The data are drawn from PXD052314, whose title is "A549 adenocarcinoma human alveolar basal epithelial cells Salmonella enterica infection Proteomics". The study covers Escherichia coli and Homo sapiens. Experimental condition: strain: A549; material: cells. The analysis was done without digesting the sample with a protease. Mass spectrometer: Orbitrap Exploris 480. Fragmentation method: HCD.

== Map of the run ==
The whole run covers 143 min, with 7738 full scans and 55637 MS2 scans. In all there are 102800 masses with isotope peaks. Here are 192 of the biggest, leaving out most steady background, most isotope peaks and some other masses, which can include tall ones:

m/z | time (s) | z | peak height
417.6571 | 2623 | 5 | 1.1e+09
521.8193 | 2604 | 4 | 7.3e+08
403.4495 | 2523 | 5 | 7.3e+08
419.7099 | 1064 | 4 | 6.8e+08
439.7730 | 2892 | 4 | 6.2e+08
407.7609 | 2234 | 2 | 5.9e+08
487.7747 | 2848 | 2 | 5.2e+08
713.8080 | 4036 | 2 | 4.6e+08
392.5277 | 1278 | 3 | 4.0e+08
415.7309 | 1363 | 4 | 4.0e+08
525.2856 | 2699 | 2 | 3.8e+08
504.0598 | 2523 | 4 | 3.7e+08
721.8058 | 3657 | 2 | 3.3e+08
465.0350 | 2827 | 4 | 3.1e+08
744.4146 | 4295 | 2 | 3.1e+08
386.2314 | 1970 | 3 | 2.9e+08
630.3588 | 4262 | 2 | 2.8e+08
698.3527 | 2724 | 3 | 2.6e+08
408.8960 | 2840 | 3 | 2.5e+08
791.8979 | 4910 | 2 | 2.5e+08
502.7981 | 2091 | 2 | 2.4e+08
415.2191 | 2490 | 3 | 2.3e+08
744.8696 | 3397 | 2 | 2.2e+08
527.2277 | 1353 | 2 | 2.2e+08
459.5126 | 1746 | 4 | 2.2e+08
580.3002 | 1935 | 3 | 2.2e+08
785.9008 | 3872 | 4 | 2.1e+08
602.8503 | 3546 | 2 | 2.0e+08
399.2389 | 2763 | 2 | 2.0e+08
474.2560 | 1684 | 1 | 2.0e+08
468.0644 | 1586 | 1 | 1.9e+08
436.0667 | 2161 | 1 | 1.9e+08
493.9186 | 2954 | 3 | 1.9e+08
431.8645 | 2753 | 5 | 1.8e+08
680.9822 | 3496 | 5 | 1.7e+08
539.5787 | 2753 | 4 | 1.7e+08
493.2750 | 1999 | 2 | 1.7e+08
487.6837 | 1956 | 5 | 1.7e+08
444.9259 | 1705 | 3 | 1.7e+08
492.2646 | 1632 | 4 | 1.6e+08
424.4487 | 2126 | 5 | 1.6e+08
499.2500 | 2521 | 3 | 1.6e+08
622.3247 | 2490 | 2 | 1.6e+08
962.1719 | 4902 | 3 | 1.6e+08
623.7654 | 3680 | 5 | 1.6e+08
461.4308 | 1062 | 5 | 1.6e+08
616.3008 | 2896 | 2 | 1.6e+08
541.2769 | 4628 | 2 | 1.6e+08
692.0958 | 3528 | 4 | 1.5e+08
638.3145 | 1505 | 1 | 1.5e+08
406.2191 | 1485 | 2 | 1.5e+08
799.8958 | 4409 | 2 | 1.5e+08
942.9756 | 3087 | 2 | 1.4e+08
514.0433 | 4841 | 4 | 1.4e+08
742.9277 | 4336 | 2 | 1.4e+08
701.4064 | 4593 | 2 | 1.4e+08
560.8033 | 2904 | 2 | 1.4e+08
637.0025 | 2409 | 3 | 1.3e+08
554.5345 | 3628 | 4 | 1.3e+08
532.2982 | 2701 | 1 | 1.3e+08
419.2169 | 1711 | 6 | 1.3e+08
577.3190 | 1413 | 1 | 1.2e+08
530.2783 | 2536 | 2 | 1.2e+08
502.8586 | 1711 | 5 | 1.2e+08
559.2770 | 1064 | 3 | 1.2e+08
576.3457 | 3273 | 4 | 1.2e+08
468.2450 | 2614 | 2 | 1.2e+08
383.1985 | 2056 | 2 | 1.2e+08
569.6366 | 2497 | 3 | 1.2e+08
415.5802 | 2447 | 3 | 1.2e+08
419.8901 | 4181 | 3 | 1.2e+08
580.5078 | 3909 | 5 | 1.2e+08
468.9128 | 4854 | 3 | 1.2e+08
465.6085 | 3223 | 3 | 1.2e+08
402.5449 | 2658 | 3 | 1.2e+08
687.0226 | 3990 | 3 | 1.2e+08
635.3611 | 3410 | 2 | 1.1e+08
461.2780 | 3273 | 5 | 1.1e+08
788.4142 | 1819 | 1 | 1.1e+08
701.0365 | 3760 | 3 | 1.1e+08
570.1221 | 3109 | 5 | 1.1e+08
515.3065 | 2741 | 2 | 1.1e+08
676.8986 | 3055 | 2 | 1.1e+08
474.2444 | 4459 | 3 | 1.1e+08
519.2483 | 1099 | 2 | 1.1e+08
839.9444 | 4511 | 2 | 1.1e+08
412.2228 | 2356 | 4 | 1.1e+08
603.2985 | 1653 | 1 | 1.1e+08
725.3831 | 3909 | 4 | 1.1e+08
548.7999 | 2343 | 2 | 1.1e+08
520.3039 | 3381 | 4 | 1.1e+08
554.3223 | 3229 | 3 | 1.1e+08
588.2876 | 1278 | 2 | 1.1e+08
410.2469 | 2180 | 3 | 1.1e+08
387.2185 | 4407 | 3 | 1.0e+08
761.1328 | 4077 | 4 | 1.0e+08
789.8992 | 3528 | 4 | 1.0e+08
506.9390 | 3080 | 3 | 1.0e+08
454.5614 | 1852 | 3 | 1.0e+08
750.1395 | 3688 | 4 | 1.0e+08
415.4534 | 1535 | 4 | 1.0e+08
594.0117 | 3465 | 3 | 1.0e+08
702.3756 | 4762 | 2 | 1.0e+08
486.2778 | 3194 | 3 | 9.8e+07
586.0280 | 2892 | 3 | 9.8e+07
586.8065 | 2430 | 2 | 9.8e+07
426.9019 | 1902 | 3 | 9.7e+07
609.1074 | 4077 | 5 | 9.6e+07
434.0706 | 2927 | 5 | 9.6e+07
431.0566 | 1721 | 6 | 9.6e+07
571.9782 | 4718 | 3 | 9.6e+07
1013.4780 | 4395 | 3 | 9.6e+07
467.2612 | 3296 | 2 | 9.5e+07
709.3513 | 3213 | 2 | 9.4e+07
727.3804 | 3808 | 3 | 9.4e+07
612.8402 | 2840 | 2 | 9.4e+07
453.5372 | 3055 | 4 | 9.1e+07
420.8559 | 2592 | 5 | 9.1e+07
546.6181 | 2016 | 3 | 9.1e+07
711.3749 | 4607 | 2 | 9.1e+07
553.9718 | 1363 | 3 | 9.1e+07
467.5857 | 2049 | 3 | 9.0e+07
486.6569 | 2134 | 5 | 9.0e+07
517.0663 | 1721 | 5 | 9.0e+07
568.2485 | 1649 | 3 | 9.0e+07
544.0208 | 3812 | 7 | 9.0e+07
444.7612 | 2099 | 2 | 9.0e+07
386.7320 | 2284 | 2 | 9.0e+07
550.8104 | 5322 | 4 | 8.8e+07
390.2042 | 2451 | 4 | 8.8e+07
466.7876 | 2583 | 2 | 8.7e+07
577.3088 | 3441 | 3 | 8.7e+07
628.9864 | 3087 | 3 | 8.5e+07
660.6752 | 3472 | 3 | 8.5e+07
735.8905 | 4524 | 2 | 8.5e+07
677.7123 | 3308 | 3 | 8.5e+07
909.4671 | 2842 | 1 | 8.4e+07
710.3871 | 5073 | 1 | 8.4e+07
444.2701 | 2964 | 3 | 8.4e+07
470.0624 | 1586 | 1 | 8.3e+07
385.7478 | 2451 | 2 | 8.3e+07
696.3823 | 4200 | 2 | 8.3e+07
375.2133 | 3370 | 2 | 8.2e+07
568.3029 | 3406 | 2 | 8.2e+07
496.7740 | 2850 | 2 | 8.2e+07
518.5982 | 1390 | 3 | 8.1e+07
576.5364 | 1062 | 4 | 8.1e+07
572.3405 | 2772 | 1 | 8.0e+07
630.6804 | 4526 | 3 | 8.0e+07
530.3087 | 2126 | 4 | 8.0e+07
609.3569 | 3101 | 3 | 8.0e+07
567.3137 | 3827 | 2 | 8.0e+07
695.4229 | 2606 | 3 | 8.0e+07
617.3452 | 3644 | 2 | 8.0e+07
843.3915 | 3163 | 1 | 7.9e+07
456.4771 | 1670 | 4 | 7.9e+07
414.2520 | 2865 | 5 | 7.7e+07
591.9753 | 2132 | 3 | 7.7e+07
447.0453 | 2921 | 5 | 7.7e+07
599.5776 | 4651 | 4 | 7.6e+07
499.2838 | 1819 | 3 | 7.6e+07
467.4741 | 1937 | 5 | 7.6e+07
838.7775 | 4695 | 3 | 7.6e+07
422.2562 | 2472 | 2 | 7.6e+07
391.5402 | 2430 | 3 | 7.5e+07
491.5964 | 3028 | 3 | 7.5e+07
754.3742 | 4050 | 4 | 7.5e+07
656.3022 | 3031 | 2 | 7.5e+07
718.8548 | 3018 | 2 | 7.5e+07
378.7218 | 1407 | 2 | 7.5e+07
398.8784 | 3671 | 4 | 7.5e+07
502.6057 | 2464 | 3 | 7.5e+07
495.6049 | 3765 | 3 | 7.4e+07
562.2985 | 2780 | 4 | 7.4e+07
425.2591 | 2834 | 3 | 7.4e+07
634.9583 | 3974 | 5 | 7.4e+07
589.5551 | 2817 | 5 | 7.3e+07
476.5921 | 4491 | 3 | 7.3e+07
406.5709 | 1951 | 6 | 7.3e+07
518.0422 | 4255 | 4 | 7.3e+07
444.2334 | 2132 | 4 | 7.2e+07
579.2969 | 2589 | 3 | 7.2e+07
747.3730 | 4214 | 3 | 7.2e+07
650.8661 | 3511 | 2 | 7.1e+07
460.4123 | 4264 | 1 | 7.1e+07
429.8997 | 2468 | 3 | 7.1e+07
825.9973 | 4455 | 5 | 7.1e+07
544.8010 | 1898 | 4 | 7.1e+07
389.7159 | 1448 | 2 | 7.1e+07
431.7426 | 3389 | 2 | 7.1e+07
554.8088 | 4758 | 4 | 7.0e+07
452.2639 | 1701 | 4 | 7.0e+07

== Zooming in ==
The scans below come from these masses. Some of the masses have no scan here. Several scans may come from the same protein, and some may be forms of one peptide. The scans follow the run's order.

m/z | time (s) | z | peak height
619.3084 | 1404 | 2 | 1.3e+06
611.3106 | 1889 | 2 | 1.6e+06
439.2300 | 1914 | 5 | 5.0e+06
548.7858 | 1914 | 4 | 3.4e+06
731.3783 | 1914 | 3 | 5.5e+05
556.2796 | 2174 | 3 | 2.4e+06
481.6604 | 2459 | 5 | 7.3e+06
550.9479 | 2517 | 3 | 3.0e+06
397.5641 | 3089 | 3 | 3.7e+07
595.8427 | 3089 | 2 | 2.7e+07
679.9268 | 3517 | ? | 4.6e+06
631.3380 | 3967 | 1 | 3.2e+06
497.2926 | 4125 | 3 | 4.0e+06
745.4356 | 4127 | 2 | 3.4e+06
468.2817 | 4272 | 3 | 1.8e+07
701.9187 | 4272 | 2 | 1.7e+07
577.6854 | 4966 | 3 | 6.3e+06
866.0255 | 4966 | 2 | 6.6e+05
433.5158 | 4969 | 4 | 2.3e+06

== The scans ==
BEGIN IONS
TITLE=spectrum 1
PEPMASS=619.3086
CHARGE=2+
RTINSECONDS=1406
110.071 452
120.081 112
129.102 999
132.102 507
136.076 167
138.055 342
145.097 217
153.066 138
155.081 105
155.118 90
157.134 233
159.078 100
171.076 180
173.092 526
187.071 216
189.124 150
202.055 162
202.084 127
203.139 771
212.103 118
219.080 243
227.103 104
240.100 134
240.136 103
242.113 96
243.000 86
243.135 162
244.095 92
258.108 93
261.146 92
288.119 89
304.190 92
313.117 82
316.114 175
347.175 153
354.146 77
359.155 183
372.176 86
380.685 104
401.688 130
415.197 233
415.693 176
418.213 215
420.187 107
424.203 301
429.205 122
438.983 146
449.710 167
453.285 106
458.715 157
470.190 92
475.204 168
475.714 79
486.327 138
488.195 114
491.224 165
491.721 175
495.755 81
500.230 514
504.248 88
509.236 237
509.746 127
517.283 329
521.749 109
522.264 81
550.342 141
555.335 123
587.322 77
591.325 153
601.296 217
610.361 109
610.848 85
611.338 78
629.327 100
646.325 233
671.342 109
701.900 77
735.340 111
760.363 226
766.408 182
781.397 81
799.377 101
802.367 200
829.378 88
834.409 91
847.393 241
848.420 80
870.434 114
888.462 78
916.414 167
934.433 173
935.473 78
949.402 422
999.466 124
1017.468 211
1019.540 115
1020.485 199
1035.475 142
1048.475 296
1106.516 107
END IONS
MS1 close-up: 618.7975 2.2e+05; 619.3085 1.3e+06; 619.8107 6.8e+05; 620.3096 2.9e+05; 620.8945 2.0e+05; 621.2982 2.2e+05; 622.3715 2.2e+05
Likeliest peptide: AM(+15.99)KAVENSSTAI
Confidence: 0.99
Not ruled out: none close
Source protein: Proteasome subunit alpha type-3 (PSMA3, P25788)
Labelled peaks:
203.139 → y(2)
132.102 → y(1)
517.283 → b(5)
424.203 → b(8)++
219.080 → b(2)
847.393 → b(8)
509.236 → b(10)-H2O++
415.197 → b(8)-H2O++
646.325 → b(6)
760.363 → b(7)
418.213 → b(4)
1017.468 → b(10)-H2O
415.693 → b(8)-NH3++
934.433 → b(9)
916.414 → b(9)-H2O
458.715 → b(9)-H2O++
347.175 → b(3)
1035.475 → b(10)
1019.540 → y(10)
870.434 → b(9)-CH4SO
1106.516 → b(11)
453.285 → b(5)-CH4SO
155.081 → b(2)-CH4SO
380.685 → b(7)++
304.190 → y(3)
372.176 → b(7)-NH3++

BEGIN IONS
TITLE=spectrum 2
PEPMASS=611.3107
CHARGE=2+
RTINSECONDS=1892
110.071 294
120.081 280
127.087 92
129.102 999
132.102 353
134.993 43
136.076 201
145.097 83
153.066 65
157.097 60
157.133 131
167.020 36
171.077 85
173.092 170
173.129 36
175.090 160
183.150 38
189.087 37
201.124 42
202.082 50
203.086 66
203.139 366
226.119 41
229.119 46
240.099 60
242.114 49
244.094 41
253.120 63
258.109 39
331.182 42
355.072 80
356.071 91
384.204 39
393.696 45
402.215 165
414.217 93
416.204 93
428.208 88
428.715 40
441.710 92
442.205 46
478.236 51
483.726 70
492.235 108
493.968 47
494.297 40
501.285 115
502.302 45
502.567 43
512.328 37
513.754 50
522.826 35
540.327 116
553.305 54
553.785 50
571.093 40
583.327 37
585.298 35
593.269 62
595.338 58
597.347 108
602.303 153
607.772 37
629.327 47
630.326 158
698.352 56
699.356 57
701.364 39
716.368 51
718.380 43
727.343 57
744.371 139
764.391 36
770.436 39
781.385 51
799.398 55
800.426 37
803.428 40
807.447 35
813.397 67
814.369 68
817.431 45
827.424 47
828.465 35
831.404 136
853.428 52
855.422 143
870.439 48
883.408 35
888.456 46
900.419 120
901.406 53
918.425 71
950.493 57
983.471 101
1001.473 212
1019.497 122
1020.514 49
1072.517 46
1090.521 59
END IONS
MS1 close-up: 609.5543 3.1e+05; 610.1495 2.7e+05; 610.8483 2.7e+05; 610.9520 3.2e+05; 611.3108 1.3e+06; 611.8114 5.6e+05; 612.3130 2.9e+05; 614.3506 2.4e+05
Against scan 1, this peptide measures about 16.00 Da lighter. Recurring here: that scan's y(1) and y(2). Moved by the same mass: scan 1's b(2) to 203.086, b(3) to 331.182, b(4) to 402.215, b(5) to 501.285, b(6) to 630.326.
Likeliest peptide: AMKAVENSSTAI
Confidence: 0.99
Not ruled out: none close
Source protein: Proteasome subunit alpha type-3 (PSMA3, P25788)
Labelled peaks:
203.139 → y(2)
132.102 → y(1)
1001.473 → b(10)-H2O
402.215 → b(4)
175.090 → a(2)
630.326 → b(6)
602.303 → precursor-H2O++
744.371 → b(7)
831.404 → b(8)
900.419 → b(9)-H2O
501.285 → b(5)
416.204 → b(8)++
918.425 → b(9)
814.369 → b(8)-NH3
813.397 → b(8)-H2O
203.086 → b(2)
1090.521 → b(11)
727.343 → b(7)-NH3
901.406 → b(9)-NH3
1072.517 → b(11)-H2O
331.182 → b(3)
384.204 → b(4)-H2O

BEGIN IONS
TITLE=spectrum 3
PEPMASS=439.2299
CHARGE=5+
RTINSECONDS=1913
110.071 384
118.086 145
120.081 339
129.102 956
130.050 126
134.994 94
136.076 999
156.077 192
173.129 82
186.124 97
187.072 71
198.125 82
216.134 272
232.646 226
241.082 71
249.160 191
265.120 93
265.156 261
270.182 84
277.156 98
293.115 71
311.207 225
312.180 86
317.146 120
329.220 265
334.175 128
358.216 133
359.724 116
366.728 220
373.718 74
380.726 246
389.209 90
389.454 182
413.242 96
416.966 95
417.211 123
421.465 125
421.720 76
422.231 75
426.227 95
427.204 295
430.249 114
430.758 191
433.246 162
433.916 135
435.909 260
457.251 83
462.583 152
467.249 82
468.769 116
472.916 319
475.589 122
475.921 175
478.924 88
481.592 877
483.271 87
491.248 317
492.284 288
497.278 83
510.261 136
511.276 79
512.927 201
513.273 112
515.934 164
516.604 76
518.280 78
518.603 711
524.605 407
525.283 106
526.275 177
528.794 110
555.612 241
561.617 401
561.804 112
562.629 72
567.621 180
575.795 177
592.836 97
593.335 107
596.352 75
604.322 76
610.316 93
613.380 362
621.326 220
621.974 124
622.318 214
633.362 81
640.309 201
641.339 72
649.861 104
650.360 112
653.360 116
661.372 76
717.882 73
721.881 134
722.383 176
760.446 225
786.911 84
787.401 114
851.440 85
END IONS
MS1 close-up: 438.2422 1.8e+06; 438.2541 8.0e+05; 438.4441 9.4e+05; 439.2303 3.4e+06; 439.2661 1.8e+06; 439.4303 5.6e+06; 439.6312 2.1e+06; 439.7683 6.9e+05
Likeliest peptide: SKLYEEGSNKRLFNVDRH
Confidence: 0.99
Not ruled out: none close
Source protein: Proteasome subunit alpha type-3 (PSMA3, P25788)
Labelled peaks:
136.076 → Y immonium
481.592 → y(12)+++
524.605 → y(13)+++
110.071 → H immonium
120.081 → F immonium
427.204 → y(3)
492.284 → b(4)
216.134 → b(2)
329.220 → b(3)
311.207 → b(3)-H2O
621.326 → b(5)
622.318 → y(5)-H2O
640.309 → y(5)
156.077 → y(1)
567.621 → y(14)+++
526.275 → y(4)
722.383 → y(12)++ iso1
462.583 → y(11)+++
721.881 → y(12)++
621.974 → y(15)+++
650.360 → y(10)++ iso1
528.794 → y(8)++
593.335 → y(9)++ iso1
649.861 → y(10)++
592.836 → y(9)++
312.180 → y(2)
198.125 → b(2)-H2O
518.280 → b(13)+++
641.339 → y(10)-NH3++

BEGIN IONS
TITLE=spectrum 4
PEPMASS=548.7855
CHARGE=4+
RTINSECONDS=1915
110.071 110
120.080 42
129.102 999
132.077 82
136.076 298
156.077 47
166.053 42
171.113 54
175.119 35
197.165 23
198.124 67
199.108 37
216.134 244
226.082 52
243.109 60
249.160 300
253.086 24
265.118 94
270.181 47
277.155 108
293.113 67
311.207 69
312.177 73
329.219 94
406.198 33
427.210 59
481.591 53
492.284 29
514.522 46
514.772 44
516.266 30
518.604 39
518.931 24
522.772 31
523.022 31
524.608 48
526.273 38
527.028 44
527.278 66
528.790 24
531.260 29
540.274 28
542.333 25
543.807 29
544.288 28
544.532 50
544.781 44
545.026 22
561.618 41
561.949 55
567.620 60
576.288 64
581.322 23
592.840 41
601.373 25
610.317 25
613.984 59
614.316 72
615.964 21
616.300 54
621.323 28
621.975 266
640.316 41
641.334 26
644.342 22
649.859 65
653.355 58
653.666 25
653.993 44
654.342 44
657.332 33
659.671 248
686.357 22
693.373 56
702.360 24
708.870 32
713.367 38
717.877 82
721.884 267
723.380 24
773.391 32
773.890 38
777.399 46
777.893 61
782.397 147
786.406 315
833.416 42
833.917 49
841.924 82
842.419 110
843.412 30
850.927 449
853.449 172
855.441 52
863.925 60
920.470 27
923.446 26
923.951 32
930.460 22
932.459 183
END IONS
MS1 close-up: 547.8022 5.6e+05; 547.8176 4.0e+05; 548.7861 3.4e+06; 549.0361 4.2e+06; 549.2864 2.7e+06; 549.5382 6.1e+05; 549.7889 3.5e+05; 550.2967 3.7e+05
The same neutral mass as scan 3, in a different charge state and at about the same time. Shared peaks include that scan's y(8)++, y(9)++, y(10)++, y(12)++, y(12)+++, y(13)+++, y(14)+++ and y(15)+++.
Likeliest peptide: SKLYEEGSNKRLFNVDRH
Confidence: 0.99
Not ruled out: none close
Source protein: Proteasome subunit alpha type-3 (PSMA3, P25788)
Labelled peaks:
850.927 → y(14)++
786.406 → y(13)++
249.160 → int LY-CO
136.076 → Y immonium
721.884 → y(12)++
621.975 → y(15)+++
659.671 → y(16)+++
216.134 → b(2)
932.459 → y(15)++
842.419 → y(14)-NH3++
110.071 → H immonium
277.155 → int LY
265.118 → int YE-CO
329.219 → b(3)
841.924 → y(14)-H2O++
312.177 → y(2)
311.207 → b(3)-H2O
198.124 → b(2)-H2O
293.113 → int YE
527.278 → y(17)++++ iso1
649.859 → y(10)++
777.893 → y(13)-NH3++
567.620 → y(14)+++
427.210 → y(3)
693.373 → y(11)++
481.591 → y(12)+++
544.532 → precursor-NH3++++
524.608 → y(13)+++
156.077 → y(1)
777.399 → y(13)-H2O++
544.781 → precursor-NH3++++ iso1
527.028 → y(17)++++
120.080 → F immonium
592.840 → y(9)++
640.316 → y(5)
713.367 → y(12)-NH3++
526.273 → y(4)
199.108 → b(2)-NH3
406.198 → int LYE
923.951 → y(15)-NH3++
492.284 → b(4)
544.288 → precursor-H2O++++
621.323 → b(5)
923.446 → y(15)-H2O++
702.360 → y(17)+++
528.790 → y(8)++

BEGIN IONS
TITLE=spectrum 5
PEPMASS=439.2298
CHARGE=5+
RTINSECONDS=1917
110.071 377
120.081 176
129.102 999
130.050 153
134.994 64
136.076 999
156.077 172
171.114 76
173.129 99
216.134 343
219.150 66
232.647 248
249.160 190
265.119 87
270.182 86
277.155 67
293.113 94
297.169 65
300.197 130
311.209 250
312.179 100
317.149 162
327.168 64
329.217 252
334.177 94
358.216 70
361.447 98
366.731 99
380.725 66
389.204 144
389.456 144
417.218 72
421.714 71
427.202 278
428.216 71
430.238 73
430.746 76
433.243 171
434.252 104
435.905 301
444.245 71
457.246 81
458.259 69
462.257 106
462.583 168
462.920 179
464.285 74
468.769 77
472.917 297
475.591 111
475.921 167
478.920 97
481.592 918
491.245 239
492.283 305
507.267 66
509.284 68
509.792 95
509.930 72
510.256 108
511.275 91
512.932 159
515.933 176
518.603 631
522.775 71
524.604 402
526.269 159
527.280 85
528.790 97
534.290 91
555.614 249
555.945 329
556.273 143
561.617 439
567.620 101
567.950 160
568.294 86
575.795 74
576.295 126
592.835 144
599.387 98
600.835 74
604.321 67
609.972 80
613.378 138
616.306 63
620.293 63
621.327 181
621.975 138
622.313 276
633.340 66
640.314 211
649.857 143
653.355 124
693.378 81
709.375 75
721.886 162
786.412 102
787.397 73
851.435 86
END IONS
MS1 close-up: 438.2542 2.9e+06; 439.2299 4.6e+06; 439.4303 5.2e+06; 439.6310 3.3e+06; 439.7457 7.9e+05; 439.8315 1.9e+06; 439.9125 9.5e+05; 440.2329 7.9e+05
Same neutral mass as scan 4, at another charge and at about the same time. Recurring here: scan 4's y(10)++, y(11)++, y(12)++, y(12)+++, y(13)++, y(13)+++, y(14)+++ and y(15)+++.
Likeliest peptide: SKLYEEGSNKRLFNVDRH
Confidence: 0.99
Not ruled out: none close
Source protein: Proteasome subunit alpha type-3 (PSMA3, P25788)
Labelled peaks:
136.076 → Y immonium
481.592 → y(12)+++
524.604 → y(13)+++
110.071 → H immonium
216.134 → b(2)
492.283 → b(4)
427.202 → y(3)
622.313 → y(5)-H2O
329.217 → b(3)
311.209 → b(3)-H2O
640.314 → y(5)
621.327 → b(5)
462.920 → y(11)+++ iso1
120.081 → F immonium
156.077 → y(1)
462.583 → y(11)+++
721.886 → y(12)++
567.950 → y(14)+++ iso1
526.269 → y(4)
592.835 → y(9)++
649.857 → y(10)++
621.975 → y(15)+++
786.412 → y(13)++
567.620 → y(14)+++
312.179 → y(2)
528.790 → y(8)++
534.290 → int KLYE
693.378 → y(11)++
464.285 → a(4)
787.397 → y(6)

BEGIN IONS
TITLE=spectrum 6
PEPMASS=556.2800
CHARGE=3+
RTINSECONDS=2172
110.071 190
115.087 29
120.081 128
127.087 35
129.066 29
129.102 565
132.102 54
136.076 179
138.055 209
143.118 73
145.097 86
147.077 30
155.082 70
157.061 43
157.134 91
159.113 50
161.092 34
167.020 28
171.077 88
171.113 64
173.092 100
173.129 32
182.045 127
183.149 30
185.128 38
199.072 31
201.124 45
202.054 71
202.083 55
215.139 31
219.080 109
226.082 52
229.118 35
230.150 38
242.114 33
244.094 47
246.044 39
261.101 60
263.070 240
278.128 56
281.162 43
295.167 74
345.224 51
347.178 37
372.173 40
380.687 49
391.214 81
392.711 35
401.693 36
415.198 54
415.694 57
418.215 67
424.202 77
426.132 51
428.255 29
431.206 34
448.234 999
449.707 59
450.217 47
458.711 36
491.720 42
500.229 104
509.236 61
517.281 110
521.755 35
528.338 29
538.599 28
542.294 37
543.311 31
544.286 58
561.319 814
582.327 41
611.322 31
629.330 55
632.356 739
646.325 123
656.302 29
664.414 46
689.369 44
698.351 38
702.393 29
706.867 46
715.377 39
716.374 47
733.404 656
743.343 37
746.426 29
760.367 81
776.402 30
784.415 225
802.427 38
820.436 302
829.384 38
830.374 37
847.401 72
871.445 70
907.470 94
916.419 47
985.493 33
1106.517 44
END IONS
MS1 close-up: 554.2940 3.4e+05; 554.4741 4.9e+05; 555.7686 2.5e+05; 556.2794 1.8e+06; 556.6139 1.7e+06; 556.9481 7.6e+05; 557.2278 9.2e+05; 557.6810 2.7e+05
Against scan 1, this peptide measures about 429.22 Da heavier. The peaks in common include that scan's b(4), b(5), b(6), b(7), b(7)++, b(8), b(8)++ and b(11). Moved by the same mass: scan 1's y(1) to 561.319 (y(5) here), y(2) to 632.356 (y(6) here), y(3) to 733.404 (y(7) here).
Likeliest peptide: AM(+15.99)KAVENSSTAIGIRC
Confidence: 0.99
Not ruled out: none close
Source protein: Proteasome subunit alpha type-3 (PSMA3, P25788)
Labelled peaks:
448.234 → y(4)
561.319 → y(5)
632.356 → y(6)
733.404 → y(7)
820.436 → y(8)
646.325 → b(6)
517.281 → b(5)
219.080 → b(2)
173.092 → int TA
907.470 → y(9)
157.134 → int AI-CO
145.097 → int TA-CO
391.214 → y(3)
760.367 → b(7)
424.202 → b(8)++
143.118 → int AV-CO
847.401 → b(8)
155.082 → b(2)-CH4SO
418.215 → b(4)
171.113 → int AV
509.236 → b(10)-H2O++
261.101 → y(2)-NH3
415.694 → b(8)-NH3++
278.128 → y(2)
202.083 → int NS
415.198 → b(8)-H2O++
226.082 → int EN-H2O
380.687 → b(7)++
244.094 → int EN
716.374 → y(7)-NH3
916.419 → b(9)-H2O
201.124 → int VE-CO
1106.517 → b(11)
281.162 → y(5)++
582.327 → b(6)-CH4SO
372.173 → b(7)-NH3++
829.384 → b(8)-H2O
802.427 → y(8)-H2O
185.128 → int AI
743.343 → b(7)-NH3
830.374 → b(8)-NH3
347.178 → b(3)
458.711 → b(9)-H2O++
229.118 → int VE
431.206 → y(4)-NH3

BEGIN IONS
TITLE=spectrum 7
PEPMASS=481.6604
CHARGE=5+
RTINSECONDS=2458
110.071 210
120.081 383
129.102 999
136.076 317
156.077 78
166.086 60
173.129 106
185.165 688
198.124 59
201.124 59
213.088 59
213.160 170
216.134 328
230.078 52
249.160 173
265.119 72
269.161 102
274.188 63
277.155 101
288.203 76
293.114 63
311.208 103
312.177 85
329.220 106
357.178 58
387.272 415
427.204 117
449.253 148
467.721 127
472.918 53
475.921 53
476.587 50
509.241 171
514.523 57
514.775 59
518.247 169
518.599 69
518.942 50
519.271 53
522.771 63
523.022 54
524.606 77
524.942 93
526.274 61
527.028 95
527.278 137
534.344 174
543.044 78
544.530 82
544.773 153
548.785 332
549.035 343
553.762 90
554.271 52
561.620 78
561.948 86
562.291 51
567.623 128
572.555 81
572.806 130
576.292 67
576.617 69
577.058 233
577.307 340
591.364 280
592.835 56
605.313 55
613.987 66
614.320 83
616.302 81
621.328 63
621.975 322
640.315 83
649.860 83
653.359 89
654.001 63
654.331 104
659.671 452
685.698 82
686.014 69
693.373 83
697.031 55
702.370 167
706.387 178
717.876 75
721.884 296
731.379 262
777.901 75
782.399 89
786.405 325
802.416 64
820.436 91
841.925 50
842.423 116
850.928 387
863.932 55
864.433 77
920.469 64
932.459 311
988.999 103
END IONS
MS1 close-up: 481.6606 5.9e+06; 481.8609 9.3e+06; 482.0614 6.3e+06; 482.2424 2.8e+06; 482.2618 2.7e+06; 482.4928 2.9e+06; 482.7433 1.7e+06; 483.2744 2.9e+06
Against scan 3, the neutral mass is about 212.15 Da heavier. Recurring here: scan 3's y(4), y(5), y(9)++, y(10)++, y(12)++, y(13)+++, y(14)+++ and y(15)+++.
Likeliest peptide: VLSKLYEEGSNKRLFNVDRH
Confidence: 0.99
Not ruled out: none close
Source protein: Proteasome subunit alpha type-3 (PSMA3, P25788)
Labelled peaks:
185.165 → a(2)
659.671 → y(16)+++
850.928 → y(14)++
120.081 → F immonium
786.405 → y(13)++
621.975 → y(15)+++
136.076 → Y immonium
932.459 → y(15)++
721.884 → y(12)++
731.379 → y(18)+++
110.071 → H immonium
213.160 → b(2)
702.370 → y(17)+++
567.623 → y(14)+++
427.204 → y(3)
329.220 → int LSK
311.208 → int LSK-H2O
988.999 → y(16)++
524.942 → y(13)+++ iso1
312.177 → y(2)
649.860 → y(10)++
693.373 → y(11)++
640.315 → y(5)
156.077 → y(1)
524.606 → y(13)+++
526.274 → y(4)
592.835 → y(9)++
841.925 → y(14)-H2O++
Likely also present: KHTGPNSPDTANDGFVRL, 4+, precursor 482.24. Ions: y(2) 288.203, y(3) 387.272, y(4) 534.344, y(5) 591.364, y(6) 706.387, y(7) 820.436

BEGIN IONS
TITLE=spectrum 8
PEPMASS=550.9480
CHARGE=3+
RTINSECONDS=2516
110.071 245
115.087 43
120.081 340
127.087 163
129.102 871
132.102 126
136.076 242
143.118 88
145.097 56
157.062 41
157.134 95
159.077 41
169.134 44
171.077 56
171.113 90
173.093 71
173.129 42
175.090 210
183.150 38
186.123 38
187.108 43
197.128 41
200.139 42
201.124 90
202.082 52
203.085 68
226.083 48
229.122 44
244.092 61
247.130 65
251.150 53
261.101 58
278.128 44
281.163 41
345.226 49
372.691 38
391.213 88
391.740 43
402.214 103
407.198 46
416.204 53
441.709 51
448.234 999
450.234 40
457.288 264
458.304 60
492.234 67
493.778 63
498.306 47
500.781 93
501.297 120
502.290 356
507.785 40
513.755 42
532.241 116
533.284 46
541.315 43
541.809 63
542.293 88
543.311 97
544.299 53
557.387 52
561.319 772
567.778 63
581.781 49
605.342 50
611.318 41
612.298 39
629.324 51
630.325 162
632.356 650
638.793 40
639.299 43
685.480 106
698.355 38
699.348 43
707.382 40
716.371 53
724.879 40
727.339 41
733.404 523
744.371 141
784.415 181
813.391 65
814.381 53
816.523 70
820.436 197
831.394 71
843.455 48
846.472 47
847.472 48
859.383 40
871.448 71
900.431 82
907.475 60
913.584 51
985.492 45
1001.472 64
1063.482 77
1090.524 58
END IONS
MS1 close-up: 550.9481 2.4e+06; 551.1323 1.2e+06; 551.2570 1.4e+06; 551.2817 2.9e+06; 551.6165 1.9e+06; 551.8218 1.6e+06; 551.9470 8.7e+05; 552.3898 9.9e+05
Compared with scan 6, this peptide measures about 16.00 Da lighter. Shared peaks include scan 6's y(3), y(4), y(5), y(5)++, y(6), y(7), y(8) and y(9). Shifted by that mass, divided by the ion's charge: scan 6's b(2) to 203.085, b(4) to 402.214, b(6) to 630.325, b(7) to 744.371, b(7)++ to 372.691.
Likeliest peptide: AMKAVENSSTAIGIRC
Confidence: 0.99
Not ruled out: none close
Source protein: Proteasome subunit alpha type-3 (PSMA3, P25788)
Labelled peaks:
448.234 → y(4)
561.319 → y(5)
632.356 → y(6)
733.404 → y(7)
175.090 → a(2)
820.436 → y(8)
630.325 → b(6)
744.371 → b(7)
402.214 → b(4)
171.113 → int AV
391.213 → y(3)
143.118 → int AV-CO
900.431 → b(9)-H2O
831.394 → b(8)
173.093 → int TA
203.085 → b(2)
813.391 → b(8)-H2O
1001.472 → b(10)-H2O
244.092 → int EN
907.475 → y(9)
261.101 → y(2)-NH3
1090.524 → b(11)
145.097 → int TA-CO
544.299 → y(5)-NH3
716.371 → y(7)-NH3
251.150 → b(5)++
814.381 → b(8)-NH3
416.204 → b(8)++
202.082 → int NS
226.083 → int EN-H2O
407.198 → b(8)-H2O++
278.128 → y(2)
200.139 → int KA
727.339 → b(7)-NH3
281.163 → y(5)++
724.879 → y(14)++
372.691 → b(7)++

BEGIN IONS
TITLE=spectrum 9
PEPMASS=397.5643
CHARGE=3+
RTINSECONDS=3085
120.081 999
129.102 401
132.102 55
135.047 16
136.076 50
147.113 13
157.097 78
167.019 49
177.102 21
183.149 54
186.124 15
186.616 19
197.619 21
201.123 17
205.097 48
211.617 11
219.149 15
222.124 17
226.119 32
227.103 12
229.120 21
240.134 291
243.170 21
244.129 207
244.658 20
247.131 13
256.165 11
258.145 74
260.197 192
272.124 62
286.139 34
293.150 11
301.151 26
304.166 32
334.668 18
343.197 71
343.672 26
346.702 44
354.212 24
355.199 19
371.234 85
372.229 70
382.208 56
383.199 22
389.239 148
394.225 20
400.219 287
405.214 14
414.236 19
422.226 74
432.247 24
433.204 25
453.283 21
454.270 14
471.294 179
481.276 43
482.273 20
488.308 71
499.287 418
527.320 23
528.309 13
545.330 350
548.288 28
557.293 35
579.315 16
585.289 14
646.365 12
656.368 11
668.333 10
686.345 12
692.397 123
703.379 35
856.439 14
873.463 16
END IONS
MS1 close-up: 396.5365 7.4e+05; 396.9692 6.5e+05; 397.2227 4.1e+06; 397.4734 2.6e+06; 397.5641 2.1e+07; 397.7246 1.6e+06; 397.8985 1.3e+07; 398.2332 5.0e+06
Likeliest peptide: KDGVVFGVEKL
Confidence: 0.99
Not ruled out: none close
Source protein: Proteasome subunit alpha type-3 (PSMA3, P25788)
Labelled peaks:
120.081 → F immonium
499.287 → b(5)
129.102 → int GV-CO
545.330 → y(5)
240.134 → int EK-H2O
400.219 → b(4)
244.129 → b(2)
260.197 → y(2)
471.294 → a(5)
389.239 → y(3)
692.397 → y(6)
157.097 → int GV
258.145 → int EK
488.308 → y(4)
272.124 → int DGV
382.208 → b(4)-H2O
132.102 → y(1)
205.097 → int FG
346.702 → y(6)++
481.276 → b(5)-H2O
703.379 → b(7)
286.139 → int GVE
226.119 → b(2)-H2O
304.166 → int VFG
301.151 → b(3)
527.320 → y(5)-H2O
177.102 → int FG-CO
229.120 → int VE
243.170 → y(2)-NH3
244.658 → y(4)++
414.236 → int GVEK
201.123 → int VE-CO
686.345 → b(7)-NH3
227.103 → b(2)-NH3
256.165 → int GVV

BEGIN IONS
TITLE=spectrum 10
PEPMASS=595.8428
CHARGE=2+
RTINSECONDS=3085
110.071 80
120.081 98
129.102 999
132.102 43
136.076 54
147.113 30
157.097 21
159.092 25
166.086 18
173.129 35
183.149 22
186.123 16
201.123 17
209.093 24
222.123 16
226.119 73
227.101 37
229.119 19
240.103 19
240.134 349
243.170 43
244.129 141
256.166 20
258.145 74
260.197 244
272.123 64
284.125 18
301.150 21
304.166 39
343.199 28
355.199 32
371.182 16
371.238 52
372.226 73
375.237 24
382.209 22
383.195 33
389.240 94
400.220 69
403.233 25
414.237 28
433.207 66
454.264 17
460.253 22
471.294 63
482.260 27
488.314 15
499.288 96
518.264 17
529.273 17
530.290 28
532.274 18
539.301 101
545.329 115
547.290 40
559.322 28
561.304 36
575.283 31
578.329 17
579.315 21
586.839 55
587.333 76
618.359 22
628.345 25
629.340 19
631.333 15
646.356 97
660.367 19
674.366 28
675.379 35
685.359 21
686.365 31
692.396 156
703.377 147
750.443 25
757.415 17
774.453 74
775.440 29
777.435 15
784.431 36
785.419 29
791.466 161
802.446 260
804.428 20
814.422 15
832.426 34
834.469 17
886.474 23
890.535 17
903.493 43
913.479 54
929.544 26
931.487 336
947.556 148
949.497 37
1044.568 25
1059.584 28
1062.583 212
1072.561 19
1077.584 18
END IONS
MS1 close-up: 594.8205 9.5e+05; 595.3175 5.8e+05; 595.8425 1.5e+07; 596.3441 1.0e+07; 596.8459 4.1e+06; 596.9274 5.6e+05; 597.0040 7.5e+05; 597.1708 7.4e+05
The same neutral mass as scan 9, in a different charge state and at about the same time. Recurring here: scan 9's b(4), b(5), b(7), y(1), y(2), y(3), y(5) and y(6).
Likeliest peptide: KDGVVFGVEKL
Confidence: 0.99
Not ruled out: none close
Source protein: Proteasome subunit alpha type-3 (PSMA3, P25788)
Labelled peaks:
129.102 → int GV-CO
240.134 → int EK-H2O
931.487 → b(9)
802.446 → b(8)
260.197 → y(2)
1062.583 → y(10)
791.466 → y(7)
692.396 → y(6)
947.556 → y(9)
703.377 → b(7)
244.129 → b(2)
545.329 → y(5)
120.081 → F immonium
646.356 → b(6)
499.288 → b(5)
389.240 → y(3)
587.333 → precursor-NH3++
258.145 → int EK
774.453 → a(8)
372.226 → a(4)
226.119 → b(2)-H2O
400.220 → b(4)
433.207 → int FGVE
272.123 → int DGV
471.294 → a(5)
586.839 → precursor-H2O++
913.479 → b(9)-H2O
132.102 → y(1)
243.170 → y(2)-NH3
903.493 → a(9)
304.166 → int VFG
227.101 → b(2)-NH3
784.431 → b(8)-H2O
675.379 → a(7)
383.195 → b(4)-NH3
785.419 → b(8)-NH3
414.237 → int GVEK
530.290 → b(10)++
1059.584 → b(10)
482.260 → b(5)-NH3
929.544 → y(9)-H2O
1044.568 → y(10)-H2O
403.233 → int GVVF
628.345 → b(6)-H2O
618.359 → a(6)
382.209 → b(4)-H2O
301.150 → b(3)
157.097 → int GV
256.166 → int GVV
229.119 → int VE
284.125 → b(3)-NH3
201.123 → int VE-CO
890.535 → y(8)

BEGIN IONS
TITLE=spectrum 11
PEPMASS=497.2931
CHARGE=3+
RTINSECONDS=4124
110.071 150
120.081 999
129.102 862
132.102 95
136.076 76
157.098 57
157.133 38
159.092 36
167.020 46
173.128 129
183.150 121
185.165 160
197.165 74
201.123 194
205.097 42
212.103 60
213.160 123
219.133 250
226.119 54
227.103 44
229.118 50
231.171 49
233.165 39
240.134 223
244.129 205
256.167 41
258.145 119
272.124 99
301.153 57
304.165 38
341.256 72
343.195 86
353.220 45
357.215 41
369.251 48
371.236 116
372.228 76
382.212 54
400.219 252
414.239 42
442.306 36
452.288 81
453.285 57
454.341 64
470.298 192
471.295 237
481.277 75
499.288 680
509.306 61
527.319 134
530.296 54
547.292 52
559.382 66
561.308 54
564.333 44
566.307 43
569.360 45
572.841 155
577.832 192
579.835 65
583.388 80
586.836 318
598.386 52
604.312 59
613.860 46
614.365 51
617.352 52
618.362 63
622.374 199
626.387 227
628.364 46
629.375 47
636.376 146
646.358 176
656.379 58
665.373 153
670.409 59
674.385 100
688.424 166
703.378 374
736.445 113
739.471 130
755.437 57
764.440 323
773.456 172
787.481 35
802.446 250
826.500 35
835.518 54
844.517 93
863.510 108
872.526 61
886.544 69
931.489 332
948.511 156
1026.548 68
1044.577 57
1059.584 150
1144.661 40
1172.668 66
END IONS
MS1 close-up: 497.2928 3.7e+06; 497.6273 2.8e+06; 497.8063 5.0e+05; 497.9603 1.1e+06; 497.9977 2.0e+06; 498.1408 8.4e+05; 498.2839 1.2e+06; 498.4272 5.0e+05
Compared with scan 9, this peptide measures about 299.19 Da heavier. Shared peaks include scan 9's b(2), b(3), b(4), b(5) and b(7). Moved by the same mass: that scan's y(2) to 559.382 (y(5) here), y(3) to 688.424 (y(6) here), y(5) to 844.517 (y(8) here).
Likeliest peptide: KDGVVFGVEKLVLS
Confidence: 0.99
Not ruled out: none close
Source protein: Proteasome subunit alpha type-3 (PSMA3, P25788)
Labelled peaks:
120.081 → F immonium
129.102 → int GV-CO
499.288 → b(5)
703.378 → b(7)
931.489 → b(9)
586.836 → b(11)++
400.219 → b(4)
802.446 → b(8)
219.133 → y(2)
471.295 → a(5)
240.134 → int EK-H2O
244.129 → b(2)
201.123 → y(2)-H2O
470.298 → int VEKL
577.832 → b(11)-H2O++
646.358 → b(6)
688.424 → y(6)
185.165 → int LV-CO
1059.584 → b(10)
636.376 → b(12)++
213.160 → int LV
258.145 → int EK
272.124 → int DGV
844.517 → y(8)
481.277 → b(5)-H2O
341.256 → int KLV
1172.668 → b(11)
559.382 → y(5)
454.341 → int KLVL
618.362 → a(6)
670.409 → y(6)-H2O
157.098 → int GV
301.153 → b(3)
382.212 → b(4)-H2O
530.296 → b(10)++
226.119 → b(2)-H2O
229.118 → int VE
227.103 → b(2)-NH3
205.097 → int FG
357.215 → int VEK
256.167 → int GVV
304.165 → int VFG
826.500 → y(8)-H2O

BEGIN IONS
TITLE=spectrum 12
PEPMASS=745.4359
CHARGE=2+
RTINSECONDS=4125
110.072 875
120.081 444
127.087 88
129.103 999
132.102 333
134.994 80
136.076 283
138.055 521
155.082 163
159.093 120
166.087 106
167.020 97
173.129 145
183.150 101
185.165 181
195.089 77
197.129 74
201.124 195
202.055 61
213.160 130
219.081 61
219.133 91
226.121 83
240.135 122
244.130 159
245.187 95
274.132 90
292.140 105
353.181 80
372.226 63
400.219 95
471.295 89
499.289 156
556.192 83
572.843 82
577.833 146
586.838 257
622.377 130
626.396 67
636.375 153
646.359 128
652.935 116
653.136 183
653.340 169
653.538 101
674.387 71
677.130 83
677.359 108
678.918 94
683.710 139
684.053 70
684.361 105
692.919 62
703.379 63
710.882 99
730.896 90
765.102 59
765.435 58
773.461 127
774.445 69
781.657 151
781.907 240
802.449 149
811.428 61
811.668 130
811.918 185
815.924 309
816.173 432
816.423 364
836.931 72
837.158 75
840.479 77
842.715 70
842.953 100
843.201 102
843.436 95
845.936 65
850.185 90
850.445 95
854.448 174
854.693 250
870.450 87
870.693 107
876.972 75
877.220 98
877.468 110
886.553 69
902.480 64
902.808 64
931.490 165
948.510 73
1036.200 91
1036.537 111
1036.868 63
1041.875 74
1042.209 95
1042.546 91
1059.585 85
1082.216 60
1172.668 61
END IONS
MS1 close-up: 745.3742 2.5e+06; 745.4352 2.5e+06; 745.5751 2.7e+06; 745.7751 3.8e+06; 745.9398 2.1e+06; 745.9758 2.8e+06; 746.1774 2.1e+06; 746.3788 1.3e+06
Same neutral mass as scan 11, at another charge and at about the same time. Shared peaks include scan 11's b(7), b(8), b(9), b(10), b(11), b(11)++, b(12)++ and y(2).
Likeliest peptide: KDGVVFGVEKLVLS
Confidence: 0.99
Not ruled out: none close
Source protein: Proteasome subunit alpha type-3 (PSMA3, P25788)
Labelled peaks:
120.081 → F immonium
586.838 → b(11)++
201.124 → y(2)-H2O
931.490 → b(9)
244.130 → b(2)
499.289 → b(5)
636.375 → b(12)++
802.449 → b(8)
577.833 → b(11)-H2O++
646.359 → b(6)
400.219 → b(4)
219.133 → y(2)
471.295 → a(5)
1059.585 → b(10)
226.121 → b(2)-H2O
703.379 → b(7)
372.226 → a(4)
692.919 → b(13)++
1172.668 → b(11)

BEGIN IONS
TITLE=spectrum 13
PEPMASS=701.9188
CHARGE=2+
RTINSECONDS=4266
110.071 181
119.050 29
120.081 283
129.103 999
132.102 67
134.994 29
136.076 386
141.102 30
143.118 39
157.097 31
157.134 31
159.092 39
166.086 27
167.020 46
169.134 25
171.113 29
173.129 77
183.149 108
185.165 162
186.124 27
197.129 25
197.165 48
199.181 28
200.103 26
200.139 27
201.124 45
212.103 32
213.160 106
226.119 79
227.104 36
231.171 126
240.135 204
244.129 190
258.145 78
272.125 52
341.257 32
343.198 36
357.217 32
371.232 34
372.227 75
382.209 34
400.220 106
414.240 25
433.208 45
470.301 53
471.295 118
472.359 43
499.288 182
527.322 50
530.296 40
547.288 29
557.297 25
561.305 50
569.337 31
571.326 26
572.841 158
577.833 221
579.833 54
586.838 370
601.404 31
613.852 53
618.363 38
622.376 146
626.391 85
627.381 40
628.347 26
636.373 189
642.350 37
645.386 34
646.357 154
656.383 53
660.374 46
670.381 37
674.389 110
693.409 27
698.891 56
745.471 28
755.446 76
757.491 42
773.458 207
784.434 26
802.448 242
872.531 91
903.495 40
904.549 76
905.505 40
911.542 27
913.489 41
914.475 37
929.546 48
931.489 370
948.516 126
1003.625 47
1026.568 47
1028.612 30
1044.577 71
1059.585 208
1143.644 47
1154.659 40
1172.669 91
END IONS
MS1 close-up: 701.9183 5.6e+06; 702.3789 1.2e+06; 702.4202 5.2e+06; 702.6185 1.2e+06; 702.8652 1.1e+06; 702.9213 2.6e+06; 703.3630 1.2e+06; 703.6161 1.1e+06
Relative to scan 12, this peptide measures about 87.03 Da lighter. The peaks in common include that scan's b(5), b(6), b(8), b(9), b(10), b(11), b(11)++ and b(12)++. Moved by the same mass: scan 12's y(2) to 132.102 (y(1) here).
Likeliest peptide: KDGVVFGVEKLVL
Confidence: 0.99
Not ruled out: none close
Source protein: Proteasome subunit alpha type-3 (PSMA3, P25788)
Labelled peaks:
586.838 → b(11)++
931.489 → b(9)
120.081 → F immonium
802.448 → b(8)
577.833 → b(11)-H2O++
1059.585 → b(10)
244.129 → b(2)
636.373 → b(12)++
499.288 → b(5)
646.357 → b(6)
231.171 → y(2)
471.295 → a(5)
213.160 → y(2)-H2O
400.220 → b(4)
1172.669 → b(11)
226.119 → b(2)-H2O
904.549 → y(8)
372.227 → a(4)
132.102 → y(1)
470.301 → int VEKL
272.125 → int DGV
1003.625 → y(9)
433.208 → int FGVE
530.296 → b(10)++
903.495 → a(9)
1154.659 → b(11)-H2O
618.363 → a(6)
227.104 → b(2)-NH3
382.209 → b(4)-H2O
371.232 → int EKL
341.257 → int KLV
357.217 → int VEK
693.409 → precursor-NH3++
628.347 → b(6)-H2O
784.434 → b(8)-H2O

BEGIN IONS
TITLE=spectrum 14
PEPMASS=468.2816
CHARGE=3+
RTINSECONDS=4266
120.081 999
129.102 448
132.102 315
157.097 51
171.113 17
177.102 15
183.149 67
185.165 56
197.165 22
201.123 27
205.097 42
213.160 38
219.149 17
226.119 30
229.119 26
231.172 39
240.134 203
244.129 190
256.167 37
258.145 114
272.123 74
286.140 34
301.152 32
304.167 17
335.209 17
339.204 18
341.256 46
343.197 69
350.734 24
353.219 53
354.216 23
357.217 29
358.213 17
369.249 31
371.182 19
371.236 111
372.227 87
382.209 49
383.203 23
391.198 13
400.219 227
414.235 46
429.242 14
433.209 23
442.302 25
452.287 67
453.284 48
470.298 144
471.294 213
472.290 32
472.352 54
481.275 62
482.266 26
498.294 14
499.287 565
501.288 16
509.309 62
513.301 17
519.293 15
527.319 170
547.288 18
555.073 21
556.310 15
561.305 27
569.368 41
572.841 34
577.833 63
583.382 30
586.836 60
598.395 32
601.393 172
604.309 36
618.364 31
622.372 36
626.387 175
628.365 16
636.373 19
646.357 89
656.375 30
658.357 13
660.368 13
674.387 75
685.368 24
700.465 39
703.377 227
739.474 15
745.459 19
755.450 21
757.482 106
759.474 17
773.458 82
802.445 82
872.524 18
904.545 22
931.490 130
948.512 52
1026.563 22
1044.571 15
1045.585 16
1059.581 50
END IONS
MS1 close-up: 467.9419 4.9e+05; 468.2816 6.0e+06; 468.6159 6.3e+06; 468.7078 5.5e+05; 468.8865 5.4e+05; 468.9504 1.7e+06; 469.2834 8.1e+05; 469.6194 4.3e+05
Same neutral mass as scan 13, at another charge and at about the same time. Shared peaks include that scan's b(8), b(9), b(10), b(11)++, b(12)++, y(1), y(2) and y(8).
Likeliest peptide: KDGVVFGVEKLVL
Confidence: 0.99
Not ruled out: none close
Source protein: Proteasome subunit alpha type-3 (PSMA3, P25788)
Labelled peaks:
120.081 → F immonium
499.287 → b(5)
129.102 → int GV-CO
132.102 → y(1)
703.377 → b(7)
400.219 → b(4)
471.294 → a(5)
240.134 → int EK-H2O
244.129 → b(2)
601.393 → y(5)
470.298 → int VEKL
931.490 → b(9)
258.145 → int EK
757.482 → y(7)
646.357 → b(6)
372.227 → a(4)
802.445 → b(8)
272.123 → int DGV
577.833 → b(11)-H2O++
481.275 → b(5)-H2O
586.836 → b(11)++
472.352 → y(4)
157.097 → int GV
1059.581 → b(10)
382.209 → b(4)-H2O
414.235 → int GVEK
341.256 → int KLV
205.097 → int FG
231.172 → y(2)
700.465 → y(6)
213.160 → y(2)-H2O
256.167 → int GVV
286.140 → int GVE
301.152 → b(3)
618.364 → a(6)
226.119 → b(2)-H2O
583.382 → y(5)-H2O
201.123 → int VE-CO
229.119 → int VE
482.266 → b(5)-NH3
350.734 → y(6)++
685.368 → b(7)-H2O
433.209 → int FGVE
904.545 → y(8)
636.373 → b(12)++
304.167 → int VFG
739.474 → y(7)-H2O
177.102 → int FG-CO

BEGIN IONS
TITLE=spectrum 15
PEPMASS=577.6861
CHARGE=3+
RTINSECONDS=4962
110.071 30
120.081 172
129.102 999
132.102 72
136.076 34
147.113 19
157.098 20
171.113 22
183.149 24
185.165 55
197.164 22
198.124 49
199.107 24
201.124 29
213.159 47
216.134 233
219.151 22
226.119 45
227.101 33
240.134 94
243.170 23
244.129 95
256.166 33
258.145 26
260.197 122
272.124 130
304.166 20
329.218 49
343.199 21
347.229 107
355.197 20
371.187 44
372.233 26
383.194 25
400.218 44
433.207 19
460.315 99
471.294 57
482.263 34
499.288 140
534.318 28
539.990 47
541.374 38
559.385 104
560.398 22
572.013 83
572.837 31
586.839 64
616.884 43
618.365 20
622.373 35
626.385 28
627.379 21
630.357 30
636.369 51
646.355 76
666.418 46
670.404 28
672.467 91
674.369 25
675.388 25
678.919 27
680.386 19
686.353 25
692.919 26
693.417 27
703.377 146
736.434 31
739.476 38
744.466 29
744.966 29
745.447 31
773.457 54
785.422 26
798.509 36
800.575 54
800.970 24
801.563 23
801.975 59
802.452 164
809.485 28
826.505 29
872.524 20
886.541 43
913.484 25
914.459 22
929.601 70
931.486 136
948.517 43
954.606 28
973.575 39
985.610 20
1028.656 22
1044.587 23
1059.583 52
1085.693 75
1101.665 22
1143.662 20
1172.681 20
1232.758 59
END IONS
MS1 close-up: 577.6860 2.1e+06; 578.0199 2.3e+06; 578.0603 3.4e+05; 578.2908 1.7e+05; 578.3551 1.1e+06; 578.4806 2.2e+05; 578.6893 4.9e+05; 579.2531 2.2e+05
Against scan 11, the neutral mass is about 241.18 Da heavier. Recurring here: that scan's b(6), b(7), b(8), b(9), b(10), b(11), b(11)++ and b(12)++. Moved by the same mass: that scan's y(2) to 460.315 (y(4) here), y(6) to 929.601 (y(8) here), y(8) to 1085.693 (y(10) here).
Likeliest peptide: KDGVVFGVEKLVLSKL
Confidence: 0.99
Not ruled out: none close
Source protein: Proteasome subunit alpha type-3 (PSMA3, P25788)
Labelled peaks:
129.102 → int GV-CO
216.134 → a(2)
120.081 → F immonium
802.452 → b(8)
703.377 → b(7)
499.288 → b(5)
931.486 → b(9)
272.124 → int DGV
260.197 → y(2)
347.229 → y(3)
559.385 → y(5)
460.315 → y(4)
244.129 → b(2)
240.134 → int EK-H2O
672.467 → y(6)
572.013 → precursor-NH3+++
646.355 → b(6)
1085.693 → y(10)
132.102 → y(1)
929.601 → y(8)
586.839 → b(11)++
801.975 → y(15)++
1232.758 → y(11)
471.294 → a(5)
185.165 → int LV-CO
1059.583 → b(10)
636.369 → b(12)++
329.218 → y(3)-H2O
213.159 → int LV
666.418 → y(12)++
226.119 → b(2)-H2O
400.218 → b(4)
616.884 → y(11)++
541.374 → y(5)-H2O
482.263 → b(5)-NH3
227.101 → b(2)-NH3
256.166 → int GVV
736.434 → b(14)++
744.966 → y(14)++ iso1
201.124 → int LS
744.466 → y(14)++
693.417 → b(13)++ iso1
785.422 → b(8)-NH3
258.145 → int EK
692.919 → b(13)++
913.484 → b(9)-H2O
686.353 → b(7)-NH3
383.194 → b(4)-NH3
243.170 → y(2)-NH3
1028.656 → y(9)
914.459 → b(9)-NH3
157.098 → int GV
1172.681 → b(11)
618.365 → a(6)
304.166 → int VFG
433.207 → int FGVE

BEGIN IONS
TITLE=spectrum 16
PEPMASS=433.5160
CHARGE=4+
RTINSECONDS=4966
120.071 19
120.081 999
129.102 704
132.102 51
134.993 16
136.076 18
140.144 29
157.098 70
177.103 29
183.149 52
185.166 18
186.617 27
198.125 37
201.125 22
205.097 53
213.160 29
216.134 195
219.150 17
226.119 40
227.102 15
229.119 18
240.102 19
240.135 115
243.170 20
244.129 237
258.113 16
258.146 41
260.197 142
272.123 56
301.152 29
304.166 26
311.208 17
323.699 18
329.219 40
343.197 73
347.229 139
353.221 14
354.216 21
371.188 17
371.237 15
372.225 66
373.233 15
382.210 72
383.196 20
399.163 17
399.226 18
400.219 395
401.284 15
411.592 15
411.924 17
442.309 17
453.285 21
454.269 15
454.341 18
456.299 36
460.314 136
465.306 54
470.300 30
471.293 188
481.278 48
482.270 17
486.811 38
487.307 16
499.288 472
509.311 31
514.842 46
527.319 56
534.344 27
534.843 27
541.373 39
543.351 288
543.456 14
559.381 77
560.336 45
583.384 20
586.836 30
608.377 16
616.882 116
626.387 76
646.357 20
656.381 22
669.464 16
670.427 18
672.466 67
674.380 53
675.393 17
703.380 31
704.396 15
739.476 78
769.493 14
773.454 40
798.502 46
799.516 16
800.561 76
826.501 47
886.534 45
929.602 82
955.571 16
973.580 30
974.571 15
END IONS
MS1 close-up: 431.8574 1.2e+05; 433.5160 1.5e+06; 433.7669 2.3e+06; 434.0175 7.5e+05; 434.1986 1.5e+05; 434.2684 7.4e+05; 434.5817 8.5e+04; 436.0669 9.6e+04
The same neutral mass as scan 15, in a different charge state and at about the same time. Shared peaks include that scan's y(1), y(2), y(3), y(4), y(5), y(6), y(8) and y(11)++.
Likeliest peptide: KDGVVFGVEKLVLSKL
Confidence: 0.99
Not ruled out: none close
Source protein: Proteasome subunit alpha type-3 (PSMA3, P25788)
Labelled peaks:
120.081 → F immonium
129.102 → int GV-CO
499.288 → b(5)
400.219 → b(4)
543.351 → y(10)++
244.129 → b(2)
216.134 → a(2)
471.293 → a(5)
260.197 → y(2)
347.229 → y(3)
460.314 → y(4)
616.882 → y(11)++
240.135 → int EK-H2O
929.602 → y(8)
559.381 → y(5)
800.561 → y(7)
382.210 → b(4)-H2O
157.098 → int GV
672.466 → y(6)
372.225 → a(4)
272.123 → int DGV
465.306 → y(8)++
205.097 → int FG
132.102 → y(1)
481.278 → b(5)-H2O
514.842 → y(9)++
258.146 → int EK
329.219 → y(3)-H2O
226.119 → b(2)-H2O
541.373 → y(5)-H2O
456.299 → y(8)-H2O++
703.380 → b(7)
470.300 → int VEKL
586.836 → b(11)++
301.152 → b(3)
177.103 → int FG-CO
213.160 → int LV
534.843 → y(10)-H2O++ iso1
534.344 → y(10)-H2O++
304.166 → int VFG
201.125 → int LS
646.357 → b(6)
243.170 → y(2)-NH3
383.196 → b(4)-NH3
454.341 → int KLVL
229.119 → int VE
185.166 → int LV-CO
411.924 → y(11)+++ iso1
608.377 → y(11)-NH3++
411.592 → y(11)+++
227.102 → b(2)-NH3

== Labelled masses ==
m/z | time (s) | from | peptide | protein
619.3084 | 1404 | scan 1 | AM(+15.99)KAVENSSTAI | PSMA3
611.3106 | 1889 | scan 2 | AMKAVENSSTAI | PSMA3
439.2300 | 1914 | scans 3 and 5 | SKLYEEGSNKRLFNVDRH | PSMA3
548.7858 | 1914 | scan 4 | SKLYEEGSNKRLFNVDRH | PSMA3
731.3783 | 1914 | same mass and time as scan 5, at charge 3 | SKLYEEGSNKRLFNVDRH | PSMA3
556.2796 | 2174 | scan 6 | AM(+15.99)KAVENSSTAIGIRC | PSMA3
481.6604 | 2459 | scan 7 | VLSKLYEEGSNKRLFNVDRH | PSMA3
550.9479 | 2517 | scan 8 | AMKAVENSSTAIGIRC | PSMA3
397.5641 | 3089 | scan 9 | KDGVVFGVEKL | PSMA3
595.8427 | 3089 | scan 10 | KDGVVFGVEKL | PSMA3
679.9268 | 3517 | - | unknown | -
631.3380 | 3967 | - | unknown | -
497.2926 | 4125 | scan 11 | KDGVVFGVEKLVLS | PSMA3
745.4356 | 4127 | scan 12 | KDGVVFGVEKLVLS | PSMA3
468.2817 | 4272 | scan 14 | KDGVVFGVEKLVL | PSMA3
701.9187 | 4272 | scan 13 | KDGVVFGVEKLVL | PSMA3
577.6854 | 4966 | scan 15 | KDGVVFGVEKLVLSKL | PSMA3
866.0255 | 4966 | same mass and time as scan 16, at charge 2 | KDGVVFGVEKLVLSKL | PSMA3
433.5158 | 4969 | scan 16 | KDGVVFGVEKLVLSKL | PSMA3

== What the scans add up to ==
- Scans 1, 2, 3, 4, 5, 6, 7, 8, 9, 10, 11, 12, 13, 14, 15 and 16: 8 peptides of Proteasome subunit alpha type-3 (PSMA3, P25788). These scans cover residues 27-73 of its 255 residues.